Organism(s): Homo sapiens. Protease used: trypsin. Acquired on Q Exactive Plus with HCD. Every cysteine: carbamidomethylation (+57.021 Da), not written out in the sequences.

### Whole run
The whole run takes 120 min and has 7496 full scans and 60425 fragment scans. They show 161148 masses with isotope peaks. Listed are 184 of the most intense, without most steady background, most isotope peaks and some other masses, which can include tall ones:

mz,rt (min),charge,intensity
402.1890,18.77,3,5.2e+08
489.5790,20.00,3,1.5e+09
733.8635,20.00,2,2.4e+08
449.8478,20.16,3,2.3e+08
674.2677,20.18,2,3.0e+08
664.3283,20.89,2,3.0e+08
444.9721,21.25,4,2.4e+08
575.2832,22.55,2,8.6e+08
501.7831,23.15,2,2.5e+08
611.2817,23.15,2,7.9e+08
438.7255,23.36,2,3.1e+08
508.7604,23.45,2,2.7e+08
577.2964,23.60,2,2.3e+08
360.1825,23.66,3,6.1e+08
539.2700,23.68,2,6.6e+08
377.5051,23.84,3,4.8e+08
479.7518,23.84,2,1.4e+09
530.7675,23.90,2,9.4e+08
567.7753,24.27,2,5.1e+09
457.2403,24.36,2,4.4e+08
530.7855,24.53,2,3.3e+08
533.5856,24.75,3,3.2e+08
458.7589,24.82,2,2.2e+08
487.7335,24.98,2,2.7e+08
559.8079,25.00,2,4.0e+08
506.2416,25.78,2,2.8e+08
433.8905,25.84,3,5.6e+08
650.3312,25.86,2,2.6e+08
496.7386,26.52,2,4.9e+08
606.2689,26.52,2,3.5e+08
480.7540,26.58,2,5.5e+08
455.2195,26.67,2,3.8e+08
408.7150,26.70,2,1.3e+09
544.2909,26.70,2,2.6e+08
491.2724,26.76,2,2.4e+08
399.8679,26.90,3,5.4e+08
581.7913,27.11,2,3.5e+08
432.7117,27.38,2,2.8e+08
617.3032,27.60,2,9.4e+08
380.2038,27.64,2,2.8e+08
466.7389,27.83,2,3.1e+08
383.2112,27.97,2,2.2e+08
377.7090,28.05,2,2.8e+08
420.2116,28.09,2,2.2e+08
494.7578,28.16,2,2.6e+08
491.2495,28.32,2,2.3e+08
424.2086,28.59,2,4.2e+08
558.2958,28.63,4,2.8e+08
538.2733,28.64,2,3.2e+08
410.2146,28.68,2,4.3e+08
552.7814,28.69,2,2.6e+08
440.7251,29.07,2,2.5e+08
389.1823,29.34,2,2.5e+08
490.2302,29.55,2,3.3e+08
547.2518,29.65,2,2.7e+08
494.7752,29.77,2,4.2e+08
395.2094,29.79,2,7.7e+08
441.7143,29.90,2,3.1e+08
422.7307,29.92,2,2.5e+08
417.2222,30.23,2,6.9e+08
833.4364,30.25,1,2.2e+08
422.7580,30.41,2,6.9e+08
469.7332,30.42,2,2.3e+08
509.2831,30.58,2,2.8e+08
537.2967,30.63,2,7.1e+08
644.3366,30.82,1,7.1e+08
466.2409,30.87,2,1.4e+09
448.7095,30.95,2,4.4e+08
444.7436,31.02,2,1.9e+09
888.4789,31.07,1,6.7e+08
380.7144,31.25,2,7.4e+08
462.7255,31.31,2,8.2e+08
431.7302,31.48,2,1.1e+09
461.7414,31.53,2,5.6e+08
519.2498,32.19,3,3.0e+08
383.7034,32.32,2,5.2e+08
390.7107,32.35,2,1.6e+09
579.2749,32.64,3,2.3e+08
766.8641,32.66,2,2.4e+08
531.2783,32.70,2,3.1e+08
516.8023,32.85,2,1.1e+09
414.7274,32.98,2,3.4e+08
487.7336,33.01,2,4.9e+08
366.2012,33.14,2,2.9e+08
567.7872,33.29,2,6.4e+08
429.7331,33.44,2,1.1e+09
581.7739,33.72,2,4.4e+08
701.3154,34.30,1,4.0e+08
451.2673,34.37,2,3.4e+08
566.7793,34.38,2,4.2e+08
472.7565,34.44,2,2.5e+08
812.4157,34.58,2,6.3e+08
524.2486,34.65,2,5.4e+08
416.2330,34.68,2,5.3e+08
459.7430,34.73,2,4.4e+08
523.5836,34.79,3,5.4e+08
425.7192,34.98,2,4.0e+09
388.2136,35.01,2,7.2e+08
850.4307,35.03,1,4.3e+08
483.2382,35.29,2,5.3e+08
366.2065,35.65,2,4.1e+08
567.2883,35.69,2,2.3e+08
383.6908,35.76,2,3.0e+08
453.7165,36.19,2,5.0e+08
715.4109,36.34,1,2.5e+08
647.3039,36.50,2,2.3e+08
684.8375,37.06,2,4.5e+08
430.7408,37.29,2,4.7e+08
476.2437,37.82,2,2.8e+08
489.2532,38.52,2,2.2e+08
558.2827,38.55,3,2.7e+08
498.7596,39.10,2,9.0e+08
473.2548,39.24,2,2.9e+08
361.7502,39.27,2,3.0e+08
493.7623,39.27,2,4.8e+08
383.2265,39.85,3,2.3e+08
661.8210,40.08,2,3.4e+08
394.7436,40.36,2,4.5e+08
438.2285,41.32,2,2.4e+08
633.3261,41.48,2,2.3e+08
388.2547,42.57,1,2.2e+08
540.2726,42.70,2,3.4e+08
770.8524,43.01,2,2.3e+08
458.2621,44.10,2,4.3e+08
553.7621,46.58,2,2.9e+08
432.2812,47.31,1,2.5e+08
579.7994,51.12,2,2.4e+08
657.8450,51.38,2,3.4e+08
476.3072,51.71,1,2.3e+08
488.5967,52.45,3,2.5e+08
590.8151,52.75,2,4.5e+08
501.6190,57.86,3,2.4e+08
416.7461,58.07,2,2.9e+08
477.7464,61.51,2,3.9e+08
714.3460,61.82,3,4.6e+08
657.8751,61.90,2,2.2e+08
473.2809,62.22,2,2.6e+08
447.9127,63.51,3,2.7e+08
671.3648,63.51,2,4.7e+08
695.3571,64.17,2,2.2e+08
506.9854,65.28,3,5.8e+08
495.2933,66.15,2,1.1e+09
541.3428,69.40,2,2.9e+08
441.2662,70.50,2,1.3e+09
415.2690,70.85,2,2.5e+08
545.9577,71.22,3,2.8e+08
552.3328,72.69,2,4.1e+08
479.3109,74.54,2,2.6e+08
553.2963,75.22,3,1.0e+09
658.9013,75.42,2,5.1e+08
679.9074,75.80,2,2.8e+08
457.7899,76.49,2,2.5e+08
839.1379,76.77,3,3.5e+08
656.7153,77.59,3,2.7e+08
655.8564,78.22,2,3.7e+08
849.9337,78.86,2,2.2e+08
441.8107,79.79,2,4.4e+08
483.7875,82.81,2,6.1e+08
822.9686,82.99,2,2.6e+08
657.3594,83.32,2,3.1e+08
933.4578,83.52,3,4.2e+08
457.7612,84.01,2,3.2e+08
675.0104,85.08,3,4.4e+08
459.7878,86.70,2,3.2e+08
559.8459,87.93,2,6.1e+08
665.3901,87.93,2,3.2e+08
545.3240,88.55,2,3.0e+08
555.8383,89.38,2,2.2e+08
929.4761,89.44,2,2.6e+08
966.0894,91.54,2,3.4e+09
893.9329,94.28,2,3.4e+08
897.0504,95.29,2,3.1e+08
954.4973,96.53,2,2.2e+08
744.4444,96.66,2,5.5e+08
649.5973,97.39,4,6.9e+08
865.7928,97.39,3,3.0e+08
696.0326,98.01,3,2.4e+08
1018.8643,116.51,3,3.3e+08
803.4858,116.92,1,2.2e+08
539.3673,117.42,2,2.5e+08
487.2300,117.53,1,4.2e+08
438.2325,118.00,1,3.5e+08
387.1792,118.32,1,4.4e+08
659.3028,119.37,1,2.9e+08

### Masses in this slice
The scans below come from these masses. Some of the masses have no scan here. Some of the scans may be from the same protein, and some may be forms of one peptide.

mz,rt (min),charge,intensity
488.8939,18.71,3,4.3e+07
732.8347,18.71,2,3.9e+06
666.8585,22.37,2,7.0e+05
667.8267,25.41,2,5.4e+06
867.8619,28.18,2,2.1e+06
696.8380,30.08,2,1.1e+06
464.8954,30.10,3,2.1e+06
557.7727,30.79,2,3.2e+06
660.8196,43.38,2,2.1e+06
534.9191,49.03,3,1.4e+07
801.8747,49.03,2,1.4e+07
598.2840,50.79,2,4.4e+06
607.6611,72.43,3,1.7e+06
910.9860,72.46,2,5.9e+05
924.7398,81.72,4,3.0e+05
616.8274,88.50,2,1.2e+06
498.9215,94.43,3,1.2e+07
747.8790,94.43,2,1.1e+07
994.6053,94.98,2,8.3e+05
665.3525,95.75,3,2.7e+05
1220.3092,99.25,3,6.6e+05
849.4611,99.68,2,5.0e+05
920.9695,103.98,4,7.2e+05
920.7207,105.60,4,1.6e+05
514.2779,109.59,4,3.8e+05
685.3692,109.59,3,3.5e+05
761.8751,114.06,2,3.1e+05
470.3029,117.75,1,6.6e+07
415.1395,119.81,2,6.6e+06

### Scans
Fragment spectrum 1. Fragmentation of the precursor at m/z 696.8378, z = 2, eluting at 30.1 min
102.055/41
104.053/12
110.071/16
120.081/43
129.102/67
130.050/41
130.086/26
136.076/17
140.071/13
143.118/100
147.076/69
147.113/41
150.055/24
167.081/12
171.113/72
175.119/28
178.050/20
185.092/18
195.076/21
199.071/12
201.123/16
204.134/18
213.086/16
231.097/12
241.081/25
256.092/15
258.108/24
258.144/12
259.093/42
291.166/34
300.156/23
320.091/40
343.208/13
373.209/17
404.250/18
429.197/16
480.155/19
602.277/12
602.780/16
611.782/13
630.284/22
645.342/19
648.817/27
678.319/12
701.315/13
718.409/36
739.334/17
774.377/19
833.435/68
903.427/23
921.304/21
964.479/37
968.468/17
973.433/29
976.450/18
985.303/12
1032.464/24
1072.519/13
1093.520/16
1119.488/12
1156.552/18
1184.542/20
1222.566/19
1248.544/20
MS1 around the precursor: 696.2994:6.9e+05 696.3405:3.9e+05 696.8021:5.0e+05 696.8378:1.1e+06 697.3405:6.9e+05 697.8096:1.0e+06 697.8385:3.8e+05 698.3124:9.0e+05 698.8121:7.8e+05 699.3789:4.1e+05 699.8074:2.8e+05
Best match: AVEEMN(deam)GKEISGK
Reliability: 0.99
Not ruled out: none
From: Polyadenylate-binding protein 4 (PABPC4, Q13310)
Peak labels: 143.118 a2 | 171.113 b2 | 833.435 y8 | 129.102 y1-18 | 147.113 y1 | 102.055 E immonium | 964.479 y9 | 718.409 y7 | 291.166 y3 | 130.086 y1-17 | 300.156 b3 | 1222.566 y11 | 404.250 y4 | 204.134 y2 | 602.780 y11-18^2 | 1093.520 y10 | 429.197 b4 | 611.782 y11^2 | 104.053 M immonium | 258.144 internal ISG

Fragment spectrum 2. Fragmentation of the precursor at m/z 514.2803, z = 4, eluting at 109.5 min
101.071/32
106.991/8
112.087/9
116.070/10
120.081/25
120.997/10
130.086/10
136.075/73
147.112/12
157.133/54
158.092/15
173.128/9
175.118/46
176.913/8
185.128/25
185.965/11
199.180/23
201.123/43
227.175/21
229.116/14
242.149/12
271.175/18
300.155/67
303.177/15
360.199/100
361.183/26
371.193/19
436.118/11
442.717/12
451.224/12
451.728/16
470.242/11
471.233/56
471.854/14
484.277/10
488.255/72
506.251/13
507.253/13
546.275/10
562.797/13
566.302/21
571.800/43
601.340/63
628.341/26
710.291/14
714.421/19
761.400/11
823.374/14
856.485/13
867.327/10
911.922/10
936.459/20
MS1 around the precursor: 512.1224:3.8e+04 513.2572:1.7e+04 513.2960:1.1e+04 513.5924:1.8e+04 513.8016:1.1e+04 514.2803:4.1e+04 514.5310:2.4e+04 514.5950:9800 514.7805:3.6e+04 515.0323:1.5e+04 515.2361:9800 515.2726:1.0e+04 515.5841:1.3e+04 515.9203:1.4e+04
Best match: LADLASDLLLQYLLQGGAR plus an aluminium ion in place of three protons (+23.958 Da), site not determined
Reliability: 0.90
Not ruled out: none
From: Neurosecretory protein VGF (VGF, O15240)
Peak labels: 360.199 y4 | 136.075 Y immonium | 488.255 y5 | 300.155 b3 | 601.340 y6 | 471.233 y5-17 | 157.133 a2 | 175.118 y1 | 201.123 internal DL-28 | 101.071 Q immonium | 185.128 b2 | 199.180 internal LL-28 | 227.175 internal LL | 936.459 b9 | 371.193 internal ADLA | 714.421 y7 | 158.092 y1-17 | 303.177 y3 | 229.116 internal DL | 710.291 b7 | 823.374 b8 | 242.149 internal LQ | 484.277 b5 | 112.087 R-17 immonium

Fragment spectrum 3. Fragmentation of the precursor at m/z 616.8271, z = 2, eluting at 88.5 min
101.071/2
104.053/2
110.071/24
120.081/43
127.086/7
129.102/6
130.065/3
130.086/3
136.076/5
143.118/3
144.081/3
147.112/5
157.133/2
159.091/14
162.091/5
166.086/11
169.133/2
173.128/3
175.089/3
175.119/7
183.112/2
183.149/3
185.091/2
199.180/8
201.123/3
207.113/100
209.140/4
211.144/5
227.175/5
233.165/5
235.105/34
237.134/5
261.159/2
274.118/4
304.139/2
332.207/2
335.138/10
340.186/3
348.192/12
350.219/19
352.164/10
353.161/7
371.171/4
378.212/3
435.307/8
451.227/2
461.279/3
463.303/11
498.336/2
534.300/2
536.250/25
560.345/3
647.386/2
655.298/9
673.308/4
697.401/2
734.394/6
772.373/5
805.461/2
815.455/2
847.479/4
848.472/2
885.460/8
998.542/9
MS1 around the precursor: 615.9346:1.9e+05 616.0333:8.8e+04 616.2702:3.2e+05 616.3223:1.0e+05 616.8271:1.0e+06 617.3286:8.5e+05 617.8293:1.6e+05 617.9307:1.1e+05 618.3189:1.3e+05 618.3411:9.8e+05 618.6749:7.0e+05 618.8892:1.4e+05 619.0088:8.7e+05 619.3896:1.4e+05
Best match: SFIIVHPSWF
Reliability: 0.99
Not ruled out: none
From: Protein prune homolog 2 (PRUNE2, Q8WUY3)
Peak labels: 207.113 a2 | 120.081 F immonium | 235.105 b2 | 536.250 y4 | 110.071 H immonium | 350.219 internal IVH | 159.091 W immonium | 348.192 b3 | 463.303 internal IIVH | 166.086 y1 | 352.164 y2 | 655.298 y5-18 | 998.542 y8 | 199.180 internal II-28 | 885.460 y7 | 353.161 internal PSW-18 | 233.165 internal FI-28 | 237.134 internal VH | 772.373 y6 | 227.175 internal II | 673.308 y5 | 209.140 internal VH-28 | 371.171 internal PSW | 274.118 internal SW | 461.279 b4 | 560.345 b5 | 697.401 b6 | 261.159 internal FI | 185.091 internal PS

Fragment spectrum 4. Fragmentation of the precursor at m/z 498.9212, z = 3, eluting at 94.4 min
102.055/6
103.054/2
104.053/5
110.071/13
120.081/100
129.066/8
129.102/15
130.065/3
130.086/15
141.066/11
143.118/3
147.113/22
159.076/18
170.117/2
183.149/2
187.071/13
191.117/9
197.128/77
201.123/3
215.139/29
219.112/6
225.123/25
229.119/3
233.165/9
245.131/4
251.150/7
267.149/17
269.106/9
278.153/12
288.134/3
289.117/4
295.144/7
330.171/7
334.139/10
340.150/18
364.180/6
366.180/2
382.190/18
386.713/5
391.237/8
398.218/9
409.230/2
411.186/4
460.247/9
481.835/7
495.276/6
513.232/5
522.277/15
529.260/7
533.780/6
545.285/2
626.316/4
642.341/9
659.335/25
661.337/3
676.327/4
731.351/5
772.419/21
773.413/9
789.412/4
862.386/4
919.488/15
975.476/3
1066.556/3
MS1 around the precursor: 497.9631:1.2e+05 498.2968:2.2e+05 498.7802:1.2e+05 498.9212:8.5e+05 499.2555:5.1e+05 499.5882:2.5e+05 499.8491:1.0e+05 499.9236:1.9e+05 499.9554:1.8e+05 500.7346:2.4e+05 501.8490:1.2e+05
Best match: ELDAFFLHMLMK
Reliability: 0.99
Not ruled out: none
From: Secretagogin (SCGN, O76038)
Peak labels: 120.081 F immonium | 215.139 a2 | 225.123 b2-18 | 659.335 y5 | 147.113 y1 | 772.419 y6 | 159.076 internal DA-28 | 382.190 internal LHM | 340.150 b3-18 | 267.149 internal FF-28 | 522.277 y4 | 919.488 y7 | 130.086 y1-17 | 129.102 y1-18 | 110.071 H immonium | 187.071 internal DA | 278.153 y2 | 334.139 internal DAF | 460.247 y7^2 | 398.218 internal FLH | 191.117 internal AF-28 | 269.106 internal HM | 391.237 y3 | 251.150 internal LH | 330.171 y5^2 | 529.260 internal FLHM | 295.144 internal FF | 533.780 y8^2 | 102.055 a1 | 219.112 internal AF | 495.276 internal LHML | 386.713 y6^2 | 513.232 internal HMLM | 104.053 M immonium | 245.131 internal ML | 411.186 b4-18 | 229.119 internal LD | 1066.556 y8 | 201.123 internal LD-28 | 545.285 internal FFLH | 366.180 internal AFF

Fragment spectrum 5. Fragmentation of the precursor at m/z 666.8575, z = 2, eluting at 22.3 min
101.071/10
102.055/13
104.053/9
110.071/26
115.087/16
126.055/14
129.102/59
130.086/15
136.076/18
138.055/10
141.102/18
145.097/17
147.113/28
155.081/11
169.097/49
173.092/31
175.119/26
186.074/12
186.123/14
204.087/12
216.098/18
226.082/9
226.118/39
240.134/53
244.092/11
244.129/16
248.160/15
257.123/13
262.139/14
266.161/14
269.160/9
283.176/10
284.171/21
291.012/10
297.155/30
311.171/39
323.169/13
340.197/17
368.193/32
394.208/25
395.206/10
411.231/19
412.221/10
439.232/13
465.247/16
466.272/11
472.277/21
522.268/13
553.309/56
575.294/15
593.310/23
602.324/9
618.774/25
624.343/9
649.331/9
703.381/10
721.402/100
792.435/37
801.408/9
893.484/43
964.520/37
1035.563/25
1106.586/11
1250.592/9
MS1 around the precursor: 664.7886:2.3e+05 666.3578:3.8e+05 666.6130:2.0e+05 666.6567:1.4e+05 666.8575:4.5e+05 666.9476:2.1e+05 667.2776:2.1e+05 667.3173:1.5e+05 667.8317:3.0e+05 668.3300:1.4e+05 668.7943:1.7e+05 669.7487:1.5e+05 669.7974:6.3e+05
Best match: unidentified

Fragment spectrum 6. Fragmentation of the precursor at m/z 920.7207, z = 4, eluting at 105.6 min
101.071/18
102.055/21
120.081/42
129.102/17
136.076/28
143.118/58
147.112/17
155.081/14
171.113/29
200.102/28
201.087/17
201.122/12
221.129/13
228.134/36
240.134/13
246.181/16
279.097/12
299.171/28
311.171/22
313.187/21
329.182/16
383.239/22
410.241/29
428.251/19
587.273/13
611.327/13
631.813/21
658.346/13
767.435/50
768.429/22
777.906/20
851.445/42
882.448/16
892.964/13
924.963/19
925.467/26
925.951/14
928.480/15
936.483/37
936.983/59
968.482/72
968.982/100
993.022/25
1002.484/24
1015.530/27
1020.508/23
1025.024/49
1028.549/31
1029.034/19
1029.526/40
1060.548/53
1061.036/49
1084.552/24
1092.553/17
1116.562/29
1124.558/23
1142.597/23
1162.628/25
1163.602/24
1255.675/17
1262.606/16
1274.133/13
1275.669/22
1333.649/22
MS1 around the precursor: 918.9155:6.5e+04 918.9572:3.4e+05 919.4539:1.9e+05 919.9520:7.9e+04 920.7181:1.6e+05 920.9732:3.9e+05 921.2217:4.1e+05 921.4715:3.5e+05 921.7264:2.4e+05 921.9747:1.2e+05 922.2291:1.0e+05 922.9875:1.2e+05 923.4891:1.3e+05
Best match: GIGTVTFEQSIEAVQAISM(ox)FNGQLLFDRPMHVK
Reliability: 0.99
Not ruled out: none
From: Heterogeneous nuclear ribonucleoprotein M (HNRNPM, P52272)
Peak labels: 968.982 y16^2+i | 968.482 y16^2 | 936.983 y16-64^2+i | 143.118 a2 | 1060.548 y18^2 | 767.435 y6 | 1025.024 y17^2 | 851.445 y14^2 | 120.081 F immonium | 1029.526 y8 | 936.483 y16-64^2 | 228.134 b3 | 410.241 b5-18 | 1116.562 b11-17 | 171.113 b2 | 299.171 internal AVQ | 200.102 internal QA | 925.467 y15^2+i | 993.022 y17-64^2 | 1002.484 b10-18 | 1142.597 y9 | 1124.558 y19^2 | 1020.508 b10 | 383.239 y3 | 311.171 b4-18 | 1333.649 b13 | 313.187 internal QAI | 102.055 E immonium | 777.906 y13^2 | 924.963 y15^2 | 428.251 b5 | 101.071 Q immonium | 129.102 y1-18 | 201.087 internal EA | 1255.675 y10 | 147.112 y1 | 246.181 y2 | 882.448 y7 | 1262.606 b12 | 329.182 b4 | 611.327 y5 | 892.964 y15-64^2 | 1274.133 y22^2 | 658.346 b7-18 | 201.122 internal TV

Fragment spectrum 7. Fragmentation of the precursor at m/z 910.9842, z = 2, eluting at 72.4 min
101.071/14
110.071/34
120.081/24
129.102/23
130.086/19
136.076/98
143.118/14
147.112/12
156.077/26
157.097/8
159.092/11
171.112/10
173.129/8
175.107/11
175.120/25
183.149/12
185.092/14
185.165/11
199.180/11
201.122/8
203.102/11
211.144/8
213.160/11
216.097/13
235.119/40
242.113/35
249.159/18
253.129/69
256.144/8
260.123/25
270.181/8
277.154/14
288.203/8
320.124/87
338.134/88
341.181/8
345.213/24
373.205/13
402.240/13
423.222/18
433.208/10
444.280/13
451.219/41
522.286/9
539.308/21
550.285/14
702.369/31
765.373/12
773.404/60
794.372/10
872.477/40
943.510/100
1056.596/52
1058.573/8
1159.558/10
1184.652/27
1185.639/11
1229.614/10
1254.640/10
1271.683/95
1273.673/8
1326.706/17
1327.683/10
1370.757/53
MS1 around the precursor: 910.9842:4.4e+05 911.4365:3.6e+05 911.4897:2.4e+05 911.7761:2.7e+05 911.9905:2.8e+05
Best match: SSYIVSQIAVAYHNIR
Reliability: 0.99
Not ruled out: none
From: Cell division cycle protein 23 homolog (CDC23, Q9UJX2)
Peak labels: 943.510 y8 | 136.076 Y immonium | 1271.683 y11 | 338.134 b3 | 320.124 b3-18 | 773.404 y6 | 1370.757 y12 | 1056.596 y9 | 451.219 b4 | 872.477 y7 | 110.071 H immonium | 702.369 y5 | 1184.652 y10 | 175.120 y1 | 539.308 y4 | 423.222 a4 | 249.159 internal YI-28 | 277.154 internal YI | 101.071 Q immonium | 550.285 b5 | 143.118 internal AV-28 | 402.240 y3 | 216.097 internal SQ | 765.373 b7 | 213.160 internal IV | 185.165 internal IV-28 | 433.208 b4-18 | 171.112 internal AV | 288.203 y2

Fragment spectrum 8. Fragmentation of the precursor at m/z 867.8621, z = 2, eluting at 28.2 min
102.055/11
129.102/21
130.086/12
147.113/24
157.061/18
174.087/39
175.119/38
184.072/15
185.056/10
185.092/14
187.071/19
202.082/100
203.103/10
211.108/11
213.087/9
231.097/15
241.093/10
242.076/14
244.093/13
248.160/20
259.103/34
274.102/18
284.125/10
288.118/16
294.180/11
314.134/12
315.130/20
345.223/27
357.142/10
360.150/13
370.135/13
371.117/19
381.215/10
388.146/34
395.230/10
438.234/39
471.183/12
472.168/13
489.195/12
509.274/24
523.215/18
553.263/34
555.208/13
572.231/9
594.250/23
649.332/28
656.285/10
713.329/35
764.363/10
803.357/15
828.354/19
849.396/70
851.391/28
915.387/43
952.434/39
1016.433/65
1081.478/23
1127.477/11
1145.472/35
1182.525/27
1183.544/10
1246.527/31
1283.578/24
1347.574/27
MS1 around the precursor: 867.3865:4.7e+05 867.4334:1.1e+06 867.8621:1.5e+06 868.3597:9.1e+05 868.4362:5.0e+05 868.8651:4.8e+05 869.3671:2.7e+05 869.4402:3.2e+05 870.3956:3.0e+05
Best match: NSGETTETSDGM(ox)NFTK
Reliability: 0.99
Not ruled out: none
From: Protein prune homolog 2 (PRUNE2, Q8WUY3)
Peak labels: 202.082 b2 | 1016.433 y9 | 915.387 y8 | 174.087 a2 | 952.434 y9-64 | 713.329 y6 | 1145.472 y10 | 388.146 b4 | 259.103 b3 | 1246.527 y11 | 649.332 y6-64 | 851.391 y8-64 | 1182.525 y11-64 | 1347.574 y12 | 1283.578 y12-64 | 147.113 y1 | 509.274 y4 | 1081.478 y10-64 | 129.102 y1-18 | 248.160 y2 | 828.354 y7 | 187.071 internal GE | 371.117 b4-17 | 274.102 internal SGE | 288.118 internal GET | 184.072 b2-18 | 231.097 internal ET | 185.092 internal TT-18 | 242.076 b3-17 | 370.135 b4-18 | 472.168 b5-17 | 360.150 a4 | 489.195 b5 | 130.086 y1-17 | 471.183 b5-18 | 102.055 E immonium | 1127.477 y10-18 | 395.230 y3 | 241.093 b3-18 | 185.056 b2-17 | 203.103 internal TT | 213.087 internal ET-18 | 572.231 b6-18

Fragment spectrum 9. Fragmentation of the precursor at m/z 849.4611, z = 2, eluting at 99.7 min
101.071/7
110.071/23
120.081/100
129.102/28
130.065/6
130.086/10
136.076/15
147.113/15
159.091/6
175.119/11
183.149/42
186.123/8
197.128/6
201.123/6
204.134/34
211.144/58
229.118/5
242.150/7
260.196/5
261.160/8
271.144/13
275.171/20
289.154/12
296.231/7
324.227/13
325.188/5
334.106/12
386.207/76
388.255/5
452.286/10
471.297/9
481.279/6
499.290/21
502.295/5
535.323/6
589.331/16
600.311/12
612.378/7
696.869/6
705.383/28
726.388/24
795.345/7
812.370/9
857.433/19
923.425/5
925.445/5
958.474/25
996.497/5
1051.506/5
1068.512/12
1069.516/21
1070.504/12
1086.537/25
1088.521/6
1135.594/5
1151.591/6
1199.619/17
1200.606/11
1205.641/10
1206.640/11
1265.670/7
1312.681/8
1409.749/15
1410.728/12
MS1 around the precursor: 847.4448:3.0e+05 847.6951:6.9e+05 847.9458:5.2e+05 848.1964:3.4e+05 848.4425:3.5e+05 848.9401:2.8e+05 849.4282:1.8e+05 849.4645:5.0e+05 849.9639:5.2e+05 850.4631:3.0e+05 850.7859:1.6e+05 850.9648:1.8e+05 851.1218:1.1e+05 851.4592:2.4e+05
Best match: (fo)-LFPLIQTMHSNLAGK
Reliability: 0.90
Not ruled out: none
From: Polyadenylate-binding protein 4 (PABPC4, Q13310)
Peak labels: 120.081 F immonium | 386.207 b3 | 211.144 internal PL | 183.149 internal PL-28 | 204.134 y2 | 705.383 y13^2 | 129.102 y1-18 | 958.474 y9 | 1086.537 y10 | 726.388 y7 | 110.071 H immonium | 499.290 b4 | 1069.516 y10-17 | 275.171 y3 | 857.433 y8 | 1199.619 y11 | 589.331 y6 | 1409.749 y13 | 147.113 y1 | 271.144 b2-18 | 324.227 internal PLI | 289.154 b2 | 600.311 y11^2 | 1068.512 y10-18 | 130.086 y1-17 | 452.286 internal PLIQ | 471.297 a4 | 186.123 y2-18 | 261.160 a2 | 101.071 Q immonium | 242.150 internal IQ | 612.378 b5 | 696.869 y13-17^2 | 481.279 b4-18 | 502.295 y5 | 388.255 y4

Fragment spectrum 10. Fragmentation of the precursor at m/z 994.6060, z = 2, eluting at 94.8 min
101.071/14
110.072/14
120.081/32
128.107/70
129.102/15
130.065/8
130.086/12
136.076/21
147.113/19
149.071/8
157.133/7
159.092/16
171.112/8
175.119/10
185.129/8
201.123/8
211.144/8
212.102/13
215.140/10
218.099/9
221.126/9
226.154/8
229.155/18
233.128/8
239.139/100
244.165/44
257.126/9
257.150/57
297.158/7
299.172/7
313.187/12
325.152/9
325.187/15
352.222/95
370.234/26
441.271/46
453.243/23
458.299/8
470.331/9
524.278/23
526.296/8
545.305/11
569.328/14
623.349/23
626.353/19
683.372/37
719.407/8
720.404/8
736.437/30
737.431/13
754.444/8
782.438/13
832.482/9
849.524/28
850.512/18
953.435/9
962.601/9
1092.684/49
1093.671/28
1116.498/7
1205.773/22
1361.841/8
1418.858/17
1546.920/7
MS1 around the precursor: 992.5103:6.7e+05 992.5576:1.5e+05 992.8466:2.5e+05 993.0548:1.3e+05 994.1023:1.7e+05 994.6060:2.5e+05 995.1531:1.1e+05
Best match: no peptide assigned

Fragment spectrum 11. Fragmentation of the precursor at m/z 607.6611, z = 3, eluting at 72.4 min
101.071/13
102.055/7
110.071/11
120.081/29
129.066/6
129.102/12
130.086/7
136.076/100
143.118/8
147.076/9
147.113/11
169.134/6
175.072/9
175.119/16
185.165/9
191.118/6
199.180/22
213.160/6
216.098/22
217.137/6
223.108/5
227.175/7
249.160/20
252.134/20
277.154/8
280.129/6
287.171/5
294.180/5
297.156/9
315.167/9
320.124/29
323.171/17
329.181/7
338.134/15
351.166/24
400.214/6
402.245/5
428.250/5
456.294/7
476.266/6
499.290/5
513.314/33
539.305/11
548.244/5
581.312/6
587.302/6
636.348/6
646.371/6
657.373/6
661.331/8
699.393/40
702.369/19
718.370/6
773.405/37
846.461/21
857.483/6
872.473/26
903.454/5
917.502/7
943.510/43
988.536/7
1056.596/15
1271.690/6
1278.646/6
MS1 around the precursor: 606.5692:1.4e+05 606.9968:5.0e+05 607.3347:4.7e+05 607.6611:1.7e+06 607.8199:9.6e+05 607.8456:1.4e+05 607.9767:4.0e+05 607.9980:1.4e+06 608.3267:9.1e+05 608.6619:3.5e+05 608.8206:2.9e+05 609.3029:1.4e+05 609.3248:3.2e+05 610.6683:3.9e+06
The same neutral mass as scan 7, at another charge and at about the same time. The peaks in common include scan 7's y3, y4, y5, y6, y7, y8, y9 and y11.
Best match: SSYIVSQIAVAYHNIR
Reliability: 0.99
Not ruled out: none
From: Cell division cycle protein 23 homolog (CDC23, Q9UJX2)
Peak labels: 136.076 Y immonium | 943.510 y8 | 773.405 y6 | 320.124 b3-18 | 872.473 y7 | 216.098 internal SQ | 249.160 internal YI-28 | 702.369 y5 | 175.119 y1 | 338.134 b3 | 1056.596 y9 | 101.071 Q immonium | 539.305 y4 | 110.071 H immonium | 147.076 a2 | 185.165 internal IV-28 | 297.156 internal VSQ-18 | 315.167 internal VSQ | 175.072 b2 | 277.154 internal YI | 329.181 internal SQI | 636.348 y11^2 | 213.160 internal IV | 1271.690 y11 | 402.245 y3 | 428.250 internal IVSQ
Probably co-isolated: RFDEILEASDGIMVAR [z=3] - 476.266 y4 | 548.244 b4 | 646.371 y6 | 661.331 b5 | 903.454 b7

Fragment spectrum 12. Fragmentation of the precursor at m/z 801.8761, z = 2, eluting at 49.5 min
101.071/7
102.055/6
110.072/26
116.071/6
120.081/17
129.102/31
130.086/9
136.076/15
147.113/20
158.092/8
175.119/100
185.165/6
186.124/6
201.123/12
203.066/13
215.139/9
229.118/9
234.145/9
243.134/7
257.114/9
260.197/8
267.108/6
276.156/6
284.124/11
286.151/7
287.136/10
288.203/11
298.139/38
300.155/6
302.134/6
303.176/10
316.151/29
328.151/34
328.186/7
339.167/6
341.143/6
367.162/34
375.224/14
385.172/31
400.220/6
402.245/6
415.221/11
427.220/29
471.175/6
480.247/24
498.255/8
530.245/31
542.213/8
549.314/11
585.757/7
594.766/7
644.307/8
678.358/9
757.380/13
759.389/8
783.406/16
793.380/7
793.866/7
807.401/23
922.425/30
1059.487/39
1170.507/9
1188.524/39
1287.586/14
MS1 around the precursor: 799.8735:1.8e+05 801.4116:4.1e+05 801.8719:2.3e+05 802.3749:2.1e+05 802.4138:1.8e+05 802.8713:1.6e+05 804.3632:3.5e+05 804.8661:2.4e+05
Best match: DSLVEHDEEFVQR
Reliability: 0.99
Not ruled out: none
From: Protein prune homolog 2 (PRUNE2, Q8WUY3)
Peak labels: 175.119 y1 | 1188.524 y9 | 1059.487 y8 | 298.139 b3-18 | 530.245 y8^2 | 922.425 y7 | 316.151 b3 | 110.072 H immonium | 807.401 y6 | 120.081 F immonium | 1287.586 y10 | 203.066 b2 | 201.123 internal SL | 415.221 b4 | 549.314 y4 | 303.176 y2 | 229.118 internal VE | 1170.507 y9-18 | 678.358 y5 | 644.307 y10^2 | 158.092 y1-17 | 286.151 y2-17 | 585.757 y9-18^2 | 594.766 y9^2 | 101.071 Q immonium | 402.245 y3 | 102.055 E immonium | 267.108 internal EH

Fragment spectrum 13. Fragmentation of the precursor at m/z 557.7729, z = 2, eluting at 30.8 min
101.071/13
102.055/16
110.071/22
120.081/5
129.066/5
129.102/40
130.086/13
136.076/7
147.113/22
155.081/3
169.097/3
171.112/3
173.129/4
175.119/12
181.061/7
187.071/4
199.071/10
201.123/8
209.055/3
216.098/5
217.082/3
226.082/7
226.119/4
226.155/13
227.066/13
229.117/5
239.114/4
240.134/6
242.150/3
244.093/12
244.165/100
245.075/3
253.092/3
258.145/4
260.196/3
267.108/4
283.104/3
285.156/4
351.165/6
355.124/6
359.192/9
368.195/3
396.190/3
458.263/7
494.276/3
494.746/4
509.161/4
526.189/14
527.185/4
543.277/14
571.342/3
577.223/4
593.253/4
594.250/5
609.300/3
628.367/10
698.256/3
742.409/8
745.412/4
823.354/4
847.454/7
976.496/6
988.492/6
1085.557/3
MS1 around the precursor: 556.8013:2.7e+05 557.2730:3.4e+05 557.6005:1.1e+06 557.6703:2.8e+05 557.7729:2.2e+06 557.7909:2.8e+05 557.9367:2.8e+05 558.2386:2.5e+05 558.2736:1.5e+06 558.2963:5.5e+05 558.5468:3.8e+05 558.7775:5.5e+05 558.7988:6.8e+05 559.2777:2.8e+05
Best match: EDQNGLVDPK
Reliability: 0.99
Not ruled out: none
From: Protein prune homolog 2 (PRUNE2, Q8WUY3)
Peak labels: 244.165 y2 | 129.102 y1-18 | 147.113 y1 | 102.055 a1 | 526.189 b5-18 | 226.155 y2-18 | 227.066 b2-18 | 130.086 y1-17 | 101.071 Q immonium | 244.093 internal DQ | 628.367 y6 | 359.192 y3 | 742.409 y7 | 458.263 y4 | 355.124 b3-18 | 216.098 internal DQ-28 | 285.156 internal NGL | 571.342 y5 | 245.075 b2 | 217.082 a2 | 171.112 internal GL

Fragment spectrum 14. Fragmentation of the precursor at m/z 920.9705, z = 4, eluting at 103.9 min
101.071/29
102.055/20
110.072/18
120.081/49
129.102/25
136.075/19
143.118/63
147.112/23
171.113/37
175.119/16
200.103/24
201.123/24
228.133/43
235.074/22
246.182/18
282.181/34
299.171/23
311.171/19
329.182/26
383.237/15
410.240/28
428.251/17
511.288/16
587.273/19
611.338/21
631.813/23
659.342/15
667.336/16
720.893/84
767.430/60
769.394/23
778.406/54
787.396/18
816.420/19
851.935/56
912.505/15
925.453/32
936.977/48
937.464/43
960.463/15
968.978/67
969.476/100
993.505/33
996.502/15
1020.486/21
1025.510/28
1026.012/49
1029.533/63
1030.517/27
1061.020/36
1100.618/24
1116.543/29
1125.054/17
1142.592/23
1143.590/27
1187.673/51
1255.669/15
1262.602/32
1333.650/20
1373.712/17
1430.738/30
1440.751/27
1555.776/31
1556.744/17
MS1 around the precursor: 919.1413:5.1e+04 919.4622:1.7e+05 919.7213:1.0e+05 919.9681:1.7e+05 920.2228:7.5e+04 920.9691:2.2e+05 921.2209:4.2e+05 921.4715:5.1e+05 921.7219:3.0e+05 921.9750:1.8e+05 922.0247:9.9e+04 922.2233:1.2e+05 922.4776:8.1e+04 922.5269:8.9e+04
Compared with scan 6, the neutral mass is about 1.00 Da heavier. The peaks in common include that scan's y1, y2, y3, y5, y6, y8, y9 and y10. Shifted by that mass, divided by the ion's charge: scan 6's y13^2 to 778.406, y14^2 to 851.935, y15^2 to 925.453, y16^2 to 968.978, y17^2 to 1025.510.
Best match: GIGTVTFEQSIEAVQAISM(ox)FN(deam)GQLLFDRPMHVK
Reliability: 0.98
Not ruled out: none
From: Heterogeneous nuclear ribonucleoprotein M (HNRNPM, P52272)
Peak labels: 969.476 y16^2+i | 720.893 y12^2 | 968.978 y16^2 | 143.118 a2 | 1029.533 y8 | 767.430 y6 | 851.935 y14^2 | 778.406 y13^2 | 120.081 F immonium | 1026.012 y17^2+i | 228.133 b3 | 171.113 b2 | 1061.020 y18^2 | 993.505 y17-64^2 | 1262.602 b12 | 925.453 y15^2 | 1555.776 y13 | 1116.543 b11-17 | 101.071 Q immonium | 1025.510 y17^2 | 410.240 b5-18 | 1440.751 y12 | 1143.590 y9+i | 329.182 b4 | 129.102 y1-18 | 201.123 internal TV | 200.103 internal QA | 1142.592 y9 | 299.171 internal AVQ | 769.394 y13-18^2 | 147.112 y1 | 235.074 internal SM(ox) | 1020.486 b10 | 611.338 y5 | 102.055 E immonium | 1333.650 b13 | 311.171 b4-18 | 110.072 H immonium | 787.396 b8-18 | 246.182 y2 | 1125.054 y19^2 | 428.251 b5 | 511.288 b6-18 | 1255.669 y10 | 960.463 y16-17^2 | 383.237 y3

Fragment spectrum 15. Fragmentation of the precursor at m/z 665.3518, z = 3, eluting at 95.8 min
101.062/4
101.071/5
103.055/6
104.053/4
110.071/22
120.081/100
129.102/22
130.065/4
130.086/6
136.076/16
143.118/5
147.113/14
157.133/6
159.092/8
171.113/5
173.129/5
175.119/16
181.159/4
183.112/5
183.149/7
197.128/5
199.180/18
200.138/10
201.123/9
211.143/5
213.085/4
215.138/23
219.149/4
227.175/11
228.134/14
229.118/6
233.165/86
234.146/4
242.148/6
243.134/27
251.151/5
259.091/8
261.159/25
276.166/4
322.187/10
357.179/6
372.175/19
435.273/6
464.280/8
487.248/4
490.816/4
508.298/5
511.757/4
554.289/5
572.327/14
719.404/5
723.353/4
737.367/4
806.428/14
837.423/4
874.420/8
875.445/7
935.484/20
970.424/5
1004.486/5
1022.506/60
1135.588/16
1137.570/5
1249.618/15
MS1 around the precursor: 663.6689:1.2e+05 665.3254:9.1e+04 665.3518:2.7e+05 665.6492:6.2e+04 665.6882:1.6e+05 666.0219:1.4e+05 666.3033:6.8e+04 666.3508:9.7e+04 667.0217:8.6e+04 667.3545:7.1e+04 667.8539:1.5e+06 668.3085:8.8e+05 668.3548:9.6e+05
Best match: FILEELNISESFHIFR
Reliability: 0.99
Not ruled out: none
From: Protein prune homolog 2 (PRUNE2, Q8WUY3)
Peak labels: 120.081 F immonium | 233.165 a2 | 1022.506 y8 | 243.134 internal LE | 261.159 b2 | 215.138 internal LE-28 | 110.071 H immonium | 935.484 y7 | 372.175 internal LEE | 199.180 internal IL-28 | 175.119 y1 | 1135.588 y9 | 1249.618 y10 | 572.327 y4 | 806.428 y6 | 228.134 internal LN | 227.175 internal IL | 322.187 y2 | 200.138 internal LN-28 | 201.123 internal IS | 259.091 internal EE | 435.273 y3 | 357.179 internal ELN | 173.129 internal IS-28 | 1004.486 y8-18 | 183.112 internal IS-18 | 251.151 internal HI | 719.404 y5 | 511.757 y8^2 | 737.367 y12-18^2

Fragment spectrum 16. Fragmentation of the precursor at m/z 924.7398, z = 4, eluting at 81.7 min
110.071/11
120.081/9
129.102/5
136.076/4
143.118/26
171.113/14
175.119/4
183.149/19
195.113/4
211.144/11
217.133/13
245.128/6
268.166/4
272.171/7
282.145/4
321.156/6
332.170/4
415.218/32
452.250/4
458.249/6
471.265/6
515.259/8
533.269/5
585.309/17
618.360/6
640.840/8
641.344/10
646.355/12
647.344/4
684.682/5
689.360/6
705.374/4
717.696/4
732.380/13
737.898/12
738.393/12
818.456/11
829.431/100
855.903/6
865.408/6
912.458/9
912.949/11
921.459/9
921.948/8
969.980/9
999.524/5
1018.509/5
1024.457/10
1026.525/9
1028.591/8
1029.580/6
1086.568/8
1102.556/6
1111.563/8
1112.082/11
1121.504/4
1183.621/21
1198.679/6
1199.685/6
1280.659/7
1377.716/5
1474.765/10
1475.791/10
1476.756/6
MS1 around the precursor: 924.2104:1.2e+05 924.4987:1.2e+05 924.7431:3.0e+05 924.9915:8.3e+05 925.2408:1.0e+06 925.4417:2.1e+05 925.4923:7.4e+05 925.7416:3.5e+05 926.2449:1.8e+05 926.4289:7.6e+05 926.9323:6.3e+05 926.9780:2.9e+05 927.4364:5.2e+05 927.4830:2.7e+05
Best match: AVPIPPHPIYIPPSMMEHTLPPPPSGLPFNAQPR
Reliability: 0.90
Not ruled out: none
From: U2 snRNP-associated SURP motif-containing protein (U2SURP, O15042)
Peak labels: 829.431 y7 | 415.218 y7^2 | 143.118 a2 | 1183.621 y11 | 183.149 internal PI-28 | 585.309 y5 | 171.113 b2 | 732.380 y6 | 217.133 internal PF-28 | 738.393 y14^2+i | 737.898 y14^2 | 211.144 internal PI | 110.071 H immonium | 641.344 y12^2+i | 1474.765 y14 | 120.081 F immonium | 640.840 y12^2 | 1086.568 y10 | 1111.563 b20^2 | 1280.659 y12 | 272.171 y2 | 689.360 y13^2 | 1199.685 b11+i | 1198.679 b11 | 245.128 internal PF | 1102.556 b20-18^2 | 471.265 y4 | 533.269 internal PPPPSG | 1377.716 y13 | 999.524 y9 | 452.250 internal PPSGL | 175.119 y1 | 282.145 internal PPS | 705.374 internal PPHPIY | 332.170 internal PPH | 268.166 b3 | 195.113 internal PP | 136.076 Y immonium

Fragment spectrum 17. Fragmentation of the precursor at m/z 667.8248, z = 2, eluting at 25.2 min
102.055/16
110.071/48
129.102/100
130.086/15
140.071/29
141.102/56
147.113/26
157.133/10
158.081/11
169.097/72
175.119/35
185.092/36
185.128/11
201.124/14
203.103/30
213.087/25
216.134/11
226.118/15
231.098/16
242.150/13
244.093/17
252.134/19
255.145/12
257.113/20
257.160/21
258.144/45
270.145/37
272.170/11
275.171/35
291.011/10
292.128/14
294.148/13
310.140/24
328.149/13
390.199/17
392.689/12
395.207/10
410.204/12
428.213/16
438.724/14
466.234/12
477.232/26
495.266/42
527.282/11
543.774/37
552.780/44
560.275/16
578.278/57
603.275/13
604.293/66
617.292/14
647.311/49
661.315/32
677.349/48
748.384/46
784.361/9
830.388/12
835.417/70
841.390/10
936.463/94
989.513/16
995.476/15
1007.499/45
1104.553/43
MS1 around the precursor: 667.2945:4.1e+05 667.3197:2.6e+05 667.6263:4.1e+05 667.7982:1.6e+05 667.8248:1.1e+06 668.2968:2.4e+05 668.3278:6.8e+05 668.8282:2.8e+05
Best match: ETPATSAVTSDQK
Reliability: 0.99
Not ruled out: none
From: Protein FAM234B (FAM234B, A2RU67)
Peak labels: 129.102 y1-18 | 936.463 y9 | 169.097 internal PA | 835.417 y8 | 578.278 y5 | 141.102 internal PA-28 | 677.349 y6 | 748.384 y7 | 258.144 y2-17 | 1007.499 y10 | 552.780 y11^2 | 1104.553 y11 | 543.774 y11-18^2 | 270.145 internal TPA | 275.171 y2 | 203.103 a2 | 147.113 y1 | 477.232 y4 | 213.087 b2-18 | 310.140 b3-18 | 257.160 y2-18 | 252.134 internal TPA-18 | 244.093 internal DQ | 390.199 y3 | 102.055 a1 | 428.213 internal PATSA | 231.098 b2 | 130.086 y1-17 | 201.124 internal VT | 328.149 b3 | 527.282 internal PATSAV

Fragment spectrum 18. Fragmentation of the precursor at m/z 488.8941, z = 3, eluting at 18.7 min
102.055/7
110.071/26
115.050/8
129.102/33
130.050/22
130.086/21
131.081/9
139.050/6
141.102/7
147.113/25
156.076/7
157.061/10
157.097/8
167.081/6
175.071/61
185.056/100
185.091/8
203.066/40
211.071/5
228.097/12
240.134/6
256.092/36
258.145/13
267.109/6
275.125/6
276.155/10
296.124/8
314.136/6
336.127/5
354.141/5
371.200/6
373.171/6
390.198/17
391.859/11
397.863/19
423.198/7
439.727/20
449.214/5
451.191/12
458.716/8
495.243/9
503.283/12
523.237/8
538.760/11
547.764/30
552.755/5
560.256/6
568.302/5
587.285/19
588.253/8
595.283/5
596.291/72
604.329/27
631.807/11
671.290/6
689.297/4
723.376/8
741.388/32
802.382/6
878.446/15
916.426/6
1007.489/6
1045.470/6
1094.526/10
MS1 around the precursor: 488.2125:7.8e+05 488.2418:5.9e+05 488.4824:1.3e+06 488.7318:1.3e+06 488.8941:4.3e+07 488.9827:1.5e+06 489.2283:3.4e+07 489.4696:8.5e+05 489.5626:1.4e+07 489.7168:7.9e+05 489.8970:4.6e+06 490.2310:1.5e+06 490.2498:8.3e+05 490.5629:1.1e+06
Best match: DSAPSEHHTLNEK
Reliability: 0.99
Not ruled out: none
From: Protein prune homolog 2 (PRUNE2, Q8WUY3)
Peak labels: 185.056 b2-18 | 596.291 y10^2 | 175.071 a2 | 203.066 b2 | 256.092 b3-18 | 129.102 y1-18 | 741.388 y6 | 547.764 y9^2 | 604.329 y5 | 110.071 H immonium | 147.113 y1 | 130.086 y1-17 | 439.727 y7^2 | 587.285 y10-18^2 | 397.863 y10^3 | 390.198 y3 | 878.446 y7 | 258.145 y2-18 | 451.191 internal PSEH | 503.283 y4 | 631.807 y11^2 | 538.760 y9-18^2 | 1094.526 y9 | 276.155 y2 | 495.243 y8-18^2 | 185.091 internal PS | 157.097 internal PS-28 | 723.376 y6-18 | 296.124 internal PSE-18 | 588.253 internal PSEHH | 102.055 E immonium | 373.171 y3-17 | 167.081 internal PS-18 | 267.109 internal EH | 314.136 internal PSE | 275.125 internal HH | 371.200 y6^2 | 1007.489 y8 | 354.141 internal SEH | 336.127 internal SEH-18 | 689.297 internal PSEHHT

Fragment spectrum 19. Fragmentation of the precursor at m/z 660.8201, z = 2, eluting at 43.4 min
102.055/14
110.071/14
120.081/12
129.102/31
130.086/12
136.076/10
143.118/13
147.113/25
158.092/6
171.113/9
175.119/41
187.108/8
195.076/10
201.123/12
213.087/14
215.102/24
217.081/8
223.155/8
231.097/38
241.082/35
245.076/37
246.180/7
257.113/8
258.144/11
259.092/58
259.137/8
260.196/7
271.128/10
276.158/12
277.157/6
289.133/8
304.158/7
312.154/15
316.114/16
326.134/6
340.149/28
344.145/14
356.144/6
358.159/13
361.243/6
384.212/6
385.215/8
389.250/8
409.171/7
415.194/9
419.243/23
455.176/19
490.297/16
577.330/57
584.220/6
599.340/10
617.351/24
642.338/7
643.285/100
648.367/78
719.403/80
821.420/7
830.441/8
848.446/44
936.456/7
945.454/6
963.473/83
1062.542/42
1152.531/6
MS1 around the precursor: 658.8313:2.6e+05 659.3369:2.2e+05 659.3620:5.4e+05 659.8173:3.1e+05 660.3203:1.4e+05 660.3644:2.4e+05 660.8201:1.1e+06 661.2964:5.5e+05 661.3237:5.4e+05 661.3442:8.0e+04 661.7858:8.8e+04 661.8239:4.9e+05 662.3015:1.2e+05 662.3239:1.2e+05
Best match: EEVDEAASTLTR
Reliability: 0.99
Not ruled out: none
From: F-box only protein 4 (FBXO4, Q9UKT5)
Peak labels: 963.473 y9 | 719.403 y7 | 648.367 y6 | 259.092 b2 | 577.330 y5 | 848.446 y8 | 1062.542 y10 | 175.119 y1 | 231.097 a2 | 245.076 internal DE | 241.082 b2-18 | 340.149 b3-18 | 215.102 internal VD | 455.176 b4-18 | 316.114 internal DEA | 490.297 y4 | 344.145 internal EVD | 102.055 a1 | 358.159 b3 | 389.250 y3 | 830.441 y8-18 | 187.108 internal VD-28 | 217.081 internal DE-28 | 259.137 y2-17 | 945.454 y9-18 | 158.092 y1-17 | 584.220 b5-18 | 326.134 internal EVD-18

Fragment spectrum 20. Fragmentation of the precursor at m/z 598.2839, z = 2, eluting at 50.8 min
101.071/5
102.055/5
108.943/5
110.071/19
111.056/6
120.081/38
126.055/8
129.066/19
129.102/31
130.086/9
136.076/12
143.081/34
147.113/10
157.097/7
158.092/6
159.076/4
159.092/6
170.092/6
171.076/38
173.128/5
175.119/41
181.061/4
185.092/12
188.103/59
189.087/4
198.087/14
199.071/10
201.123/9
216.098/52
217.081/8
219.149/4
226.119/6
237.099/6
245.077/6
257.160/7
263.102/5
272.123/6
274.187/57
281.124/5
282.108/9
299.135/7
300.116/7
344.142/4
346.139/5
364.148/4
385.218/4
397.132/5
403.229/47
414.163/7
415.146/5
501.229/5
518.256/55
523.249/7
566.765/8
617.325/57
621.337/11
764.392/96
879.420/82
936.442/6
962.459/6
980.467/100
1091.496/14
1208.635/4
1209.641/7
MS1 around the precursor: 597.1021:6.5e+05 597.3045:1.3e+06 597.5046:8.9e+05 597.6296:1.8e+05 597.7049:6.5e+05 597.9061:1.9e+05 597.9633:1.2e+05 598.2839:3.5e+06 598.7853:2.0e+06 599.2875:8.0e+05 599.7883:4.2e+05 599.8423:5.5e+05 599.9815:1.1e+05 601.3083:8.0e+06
Best match: NTTDFVDEVR
Reliability: 0.99
Not ruled out: none
From: Ribonuclease P protein subunit p38 (RPP38, P78345)
Peak labels: 980.467 y8 | 764.392 y6 | 879.420 y7 | 188.103 a2 | 274.187 y2 | 617.325 y5 | 518.256 y4 | 216.098 b2 | 403.229 y3 | 175.119 y1 | 120.081 F immonium | 198.087 b2-18 | 199.071 b2-17 | 217.081 internal TD | 257.160 y2-17 | 299.135 b3-18 | 414.163 b4-18 | 300.116 b3-17 | 962.459 y8-18 | 158.092 y1-17 | 245.077 internal DE | 102.055 E immonium | 501.229 y4-17 | 415.146 b4-17 | 346.139 internal TDF-18 | 263.102 internal DF | 189.087 internal TD-28 | 364.148 internal TDF | 344.142 internal VDE | 385.218 y3-18

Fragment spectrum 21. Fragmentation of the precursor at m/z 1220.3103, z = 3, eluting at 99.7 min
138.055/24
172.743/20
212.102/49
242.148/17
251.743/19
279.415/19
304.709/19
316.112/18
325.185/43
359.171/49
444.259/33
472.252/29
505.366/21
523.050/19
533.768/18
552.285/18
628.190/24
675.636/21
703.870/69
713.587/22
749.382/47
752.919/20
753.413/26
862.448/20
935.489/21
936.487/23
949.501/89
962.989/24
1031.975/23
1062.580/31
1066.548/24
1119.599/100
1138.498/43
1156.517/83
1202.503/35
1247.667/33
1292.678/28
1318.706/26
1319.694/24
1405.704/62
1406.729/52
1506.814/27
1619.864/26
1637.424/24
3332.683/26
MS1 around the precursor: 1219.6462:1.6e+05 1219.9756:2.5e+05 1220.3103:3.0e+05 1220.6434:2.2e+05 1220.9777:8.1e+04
Best match: FPNLPPREDIINVLQETQFSAQGLSIEQTMLK at M+2
Reliability: 0.85
Not ruled out: other (confidence 0.15)
From: Protein prune homolog 2 (PRUNE2, Q8WUY3)
Peak labels: 1119.599 y10 | 949.501 y8 | 703.870 b12^2 | 1406.729 b12 | 212.102 internal PN | 359.171 b3 | 749.382 y6 | 325.185 internal PNL | 1247.667 y11 | 444.259 a4 | 1062.580 y9 | 472.252 b4 | 1292.678 b11 | 1318.706 y12 | 753.413 b13^2 | 1066.548 b9 | 533.768 b9^2 | 552.285 b5-17 | 242.148 internal LQ

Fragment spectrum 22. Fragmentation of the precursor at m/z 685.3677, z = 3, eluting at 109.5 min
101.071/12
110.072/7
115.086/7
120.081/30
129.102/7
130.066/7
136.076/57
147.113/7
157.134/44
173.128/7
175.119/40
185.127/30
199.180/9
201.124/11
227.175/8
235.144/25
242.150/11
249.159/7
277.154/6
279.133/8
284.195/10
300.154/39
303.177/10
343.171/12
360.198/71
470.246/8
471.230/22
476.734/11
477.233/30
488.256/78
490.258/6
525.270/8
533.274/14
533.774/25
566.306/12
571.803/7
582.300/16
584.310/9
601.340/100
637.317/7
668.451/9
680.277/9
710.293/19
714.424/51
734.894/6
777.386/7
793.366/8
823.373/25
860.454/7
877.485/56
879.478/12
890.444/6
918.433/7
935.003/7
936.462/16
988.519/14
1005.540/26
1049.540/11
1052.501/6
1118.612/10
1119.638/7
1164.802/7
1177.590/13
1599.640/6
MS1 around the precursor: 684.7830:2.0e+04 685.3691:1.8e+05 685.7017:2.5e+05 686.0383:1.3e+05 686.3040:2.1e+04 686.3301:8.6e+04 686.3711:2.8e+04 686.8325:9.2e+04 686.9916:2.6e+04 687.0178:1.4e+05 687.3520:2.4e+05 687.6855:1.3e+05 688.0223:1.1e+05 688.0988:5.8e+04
The same neutral mass as scan 2, in a different charge state and at about the same time. Shared peaks include scan 2's b8, b9, y1, y3, y4, y5, y6 and y7.
Best match: LADLASDLLLQYLLQGGAR with an aluminium ion in place of three protons (+23.958 Da); the site is not settled
Reliability: 0.90
Not ruled out: none
From: Neurosecretory protein VGF (VGF, O15240)
Peak labels: 601.340 y6 | 488.256 y5 | 360.198 y4 | 136.076 Y immonium | 877.485 y8 | 714.424 y7 | 157.134 a2 | 175.119 y1 | 300.154 b3 | 185.127 b2 | 1005.540 y9 | 823.373 b8 | 471.230 y5-17 | 710.293 b7 | 936.462 b9 | 988.519 y9-17 | 1177.590 b11 | 343.171 y4-17 | 101.071 Q immonium | 1049.540 b10 | 242.150 internal LQ | 303.177 y3 | 199.180 internal LL-28 | 584.310 y6-17 | 227.175 internal LL | 860.454 y8-17 | 777.386 y14-17^2 | 249.159 internal YL-28 | 277.154 internal YL

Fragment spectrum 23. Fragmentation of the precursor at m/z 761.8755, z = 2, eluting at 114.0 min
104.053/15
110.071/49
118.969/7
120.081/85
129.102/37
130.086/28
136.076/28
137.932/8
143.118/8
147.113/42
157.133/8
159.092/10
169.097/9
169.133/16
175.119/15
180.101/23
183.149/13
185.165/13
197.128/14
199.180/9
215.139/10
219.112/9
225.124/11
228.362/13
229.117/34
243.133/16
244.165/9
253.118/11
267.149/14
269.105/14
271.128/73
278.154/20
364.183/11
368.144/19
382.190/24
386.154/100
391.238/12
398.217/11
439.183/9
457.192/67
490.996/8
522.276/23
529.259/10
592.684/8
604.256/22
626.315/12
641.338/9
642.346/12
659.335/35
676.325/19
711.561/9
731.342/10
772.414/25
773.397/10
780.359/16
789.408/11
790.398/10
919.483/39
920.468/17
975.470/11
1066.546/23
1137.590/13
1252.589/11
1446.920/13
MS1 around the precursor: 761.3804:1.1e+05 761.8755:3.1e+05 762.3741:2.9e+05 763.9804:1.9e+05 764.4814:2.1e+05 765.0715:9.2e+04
Against scan 4, the neutral mass is about 27.99 Da heavier. The peaks in common include that scan's y1, y2, y3, y4, y5, y6, y7 and y8.
Best match: (fo)-ELDAFFLHMLMK
Reliability: 0.85
Not ruled out: other (confidence 0.15)
From: Secretagogin (SCGN, O76038)
Peak labels: 386.154 b3 | 120.081 F immonium | 271.128 b2 | 457.192 b4 | 110.071 H immonium | 147.113 y1 | 919.483 y7 | 129.102 y1-18 | 659.335 y5 | 229.117 internal LD | 130.086 y1-17 | 772.414 y6 | 382.190 internal LHM | 1066.546 y8 | 522.276 y4 | 604.256 b5 | 278.154 y2 | 368.144 b3-18 | 243.133 a2 | 104.053 M immonium | 269.105 internal HM | 1137.590 y9 | 391.238 y3 | 398.217 internal FLH | 253.118 b2-18 | 529.259 internal FLHM | 439.183 b4-18 | 219.112 internal AF

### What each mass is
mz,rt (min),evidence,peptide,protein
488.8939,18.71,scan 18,DSAPSEHHTLNEK,PRUNE2
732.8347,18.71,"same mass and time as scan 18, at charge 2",DSAPSEHHTLNEK,PRUNE2
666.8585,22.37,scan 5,unknown,-
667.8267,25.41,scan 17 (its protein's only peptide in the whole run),ETPATSAVTSDQK,FAM234B (rests on one peptide)
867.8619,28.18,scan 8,NSGETTETSDGM(ox)NFTK,PRUNE2
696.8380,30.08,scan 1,AVEEMN(deam)GKEISGK,PABPC4
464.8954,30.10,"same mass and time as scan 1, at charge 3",AVEEMN(deam)GKEISGK,PABPC4
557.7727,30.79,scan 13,EDQNGLVDPK,PRUNE2
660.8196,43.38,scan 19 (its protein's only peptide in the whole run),EEVDEAASTLTR,FBXO4 (rests on one peptide)
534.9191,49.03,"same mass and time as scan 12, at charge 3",DSLVEHDEEFVQR,PRUNE2
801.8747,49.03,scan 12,DSLVEHDEEFVQR,PRUNE2
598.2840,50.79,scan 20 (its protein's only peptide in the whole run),NTTDFVDEVR,RPP38 (rests on one peptide)
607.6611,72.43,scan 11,SSYIVSQIAVAYHNIR,CDC23
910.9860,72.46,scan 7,SSYIVSQIAVAYHNIR,CDC23
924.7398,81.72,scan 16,AVPIPPHPIYIPPSMMEHTLPPPPSGLPFNAQPR,U2SURP
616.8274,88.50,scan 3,SFIIVHPSWF,PRUNE2
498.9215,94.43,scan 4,ELDAFFLHMLMK,SCGN
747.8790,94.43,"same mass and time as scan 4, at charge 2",ELDAFFLHMLMK,SCGN
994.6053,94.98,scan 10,unknown,-
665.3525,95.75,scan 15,FILEELNISESFHIFR,PRUNE2
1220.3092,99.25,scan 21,FPNLPPREDIINVLQETQFSAQGLSIEQTMLK at M+2,PRUNE2
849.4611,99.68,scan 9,(fo)-LFPLIQTMHSNLAGK,PABPC4
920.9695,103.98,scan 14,GIGTVTFEQSIEAVQAISM(ox)FN(deam)GQLLFDRPMHVK,HNRNPM
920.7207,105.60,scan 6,GIGTVTFEQSIEAVQAISM(ox)FNGQLLFDRPMHVK,HNRNPM
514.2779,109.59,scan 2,LADLASDLLLQYLLQGGAR + an aluminium ion in place of three protons (+23.958 Da) (site open),VGF
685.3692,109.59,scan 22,"LADLASDLLLQYLLQGGAR and an aluminium ion in place of three protons (+23.958 Da), position not fixed by the fragments",VGF
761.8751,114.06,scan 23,(fo)-ELDAFFLHMLMK,SCGN
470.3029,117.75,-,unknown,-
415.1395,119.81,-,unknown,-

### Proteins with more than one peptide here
- Scans 1 and 9: 2 peptides of Polyadenylate-binding protein 4 (PABPC4, Q13310). These scans cover residues 247-259 and 575-589 of its 644 residues.
- Scans 3, 8, 12, 13, 15, 18 and 21: 7 peptides of Protein prune homolog 2 (PRUNE2, Q8WUY3). These scans cover residues 74-89, 199-230, 561-573, 898-907, 1198-1210, 1439-1454 and 2995-3004 of its 3088 residues.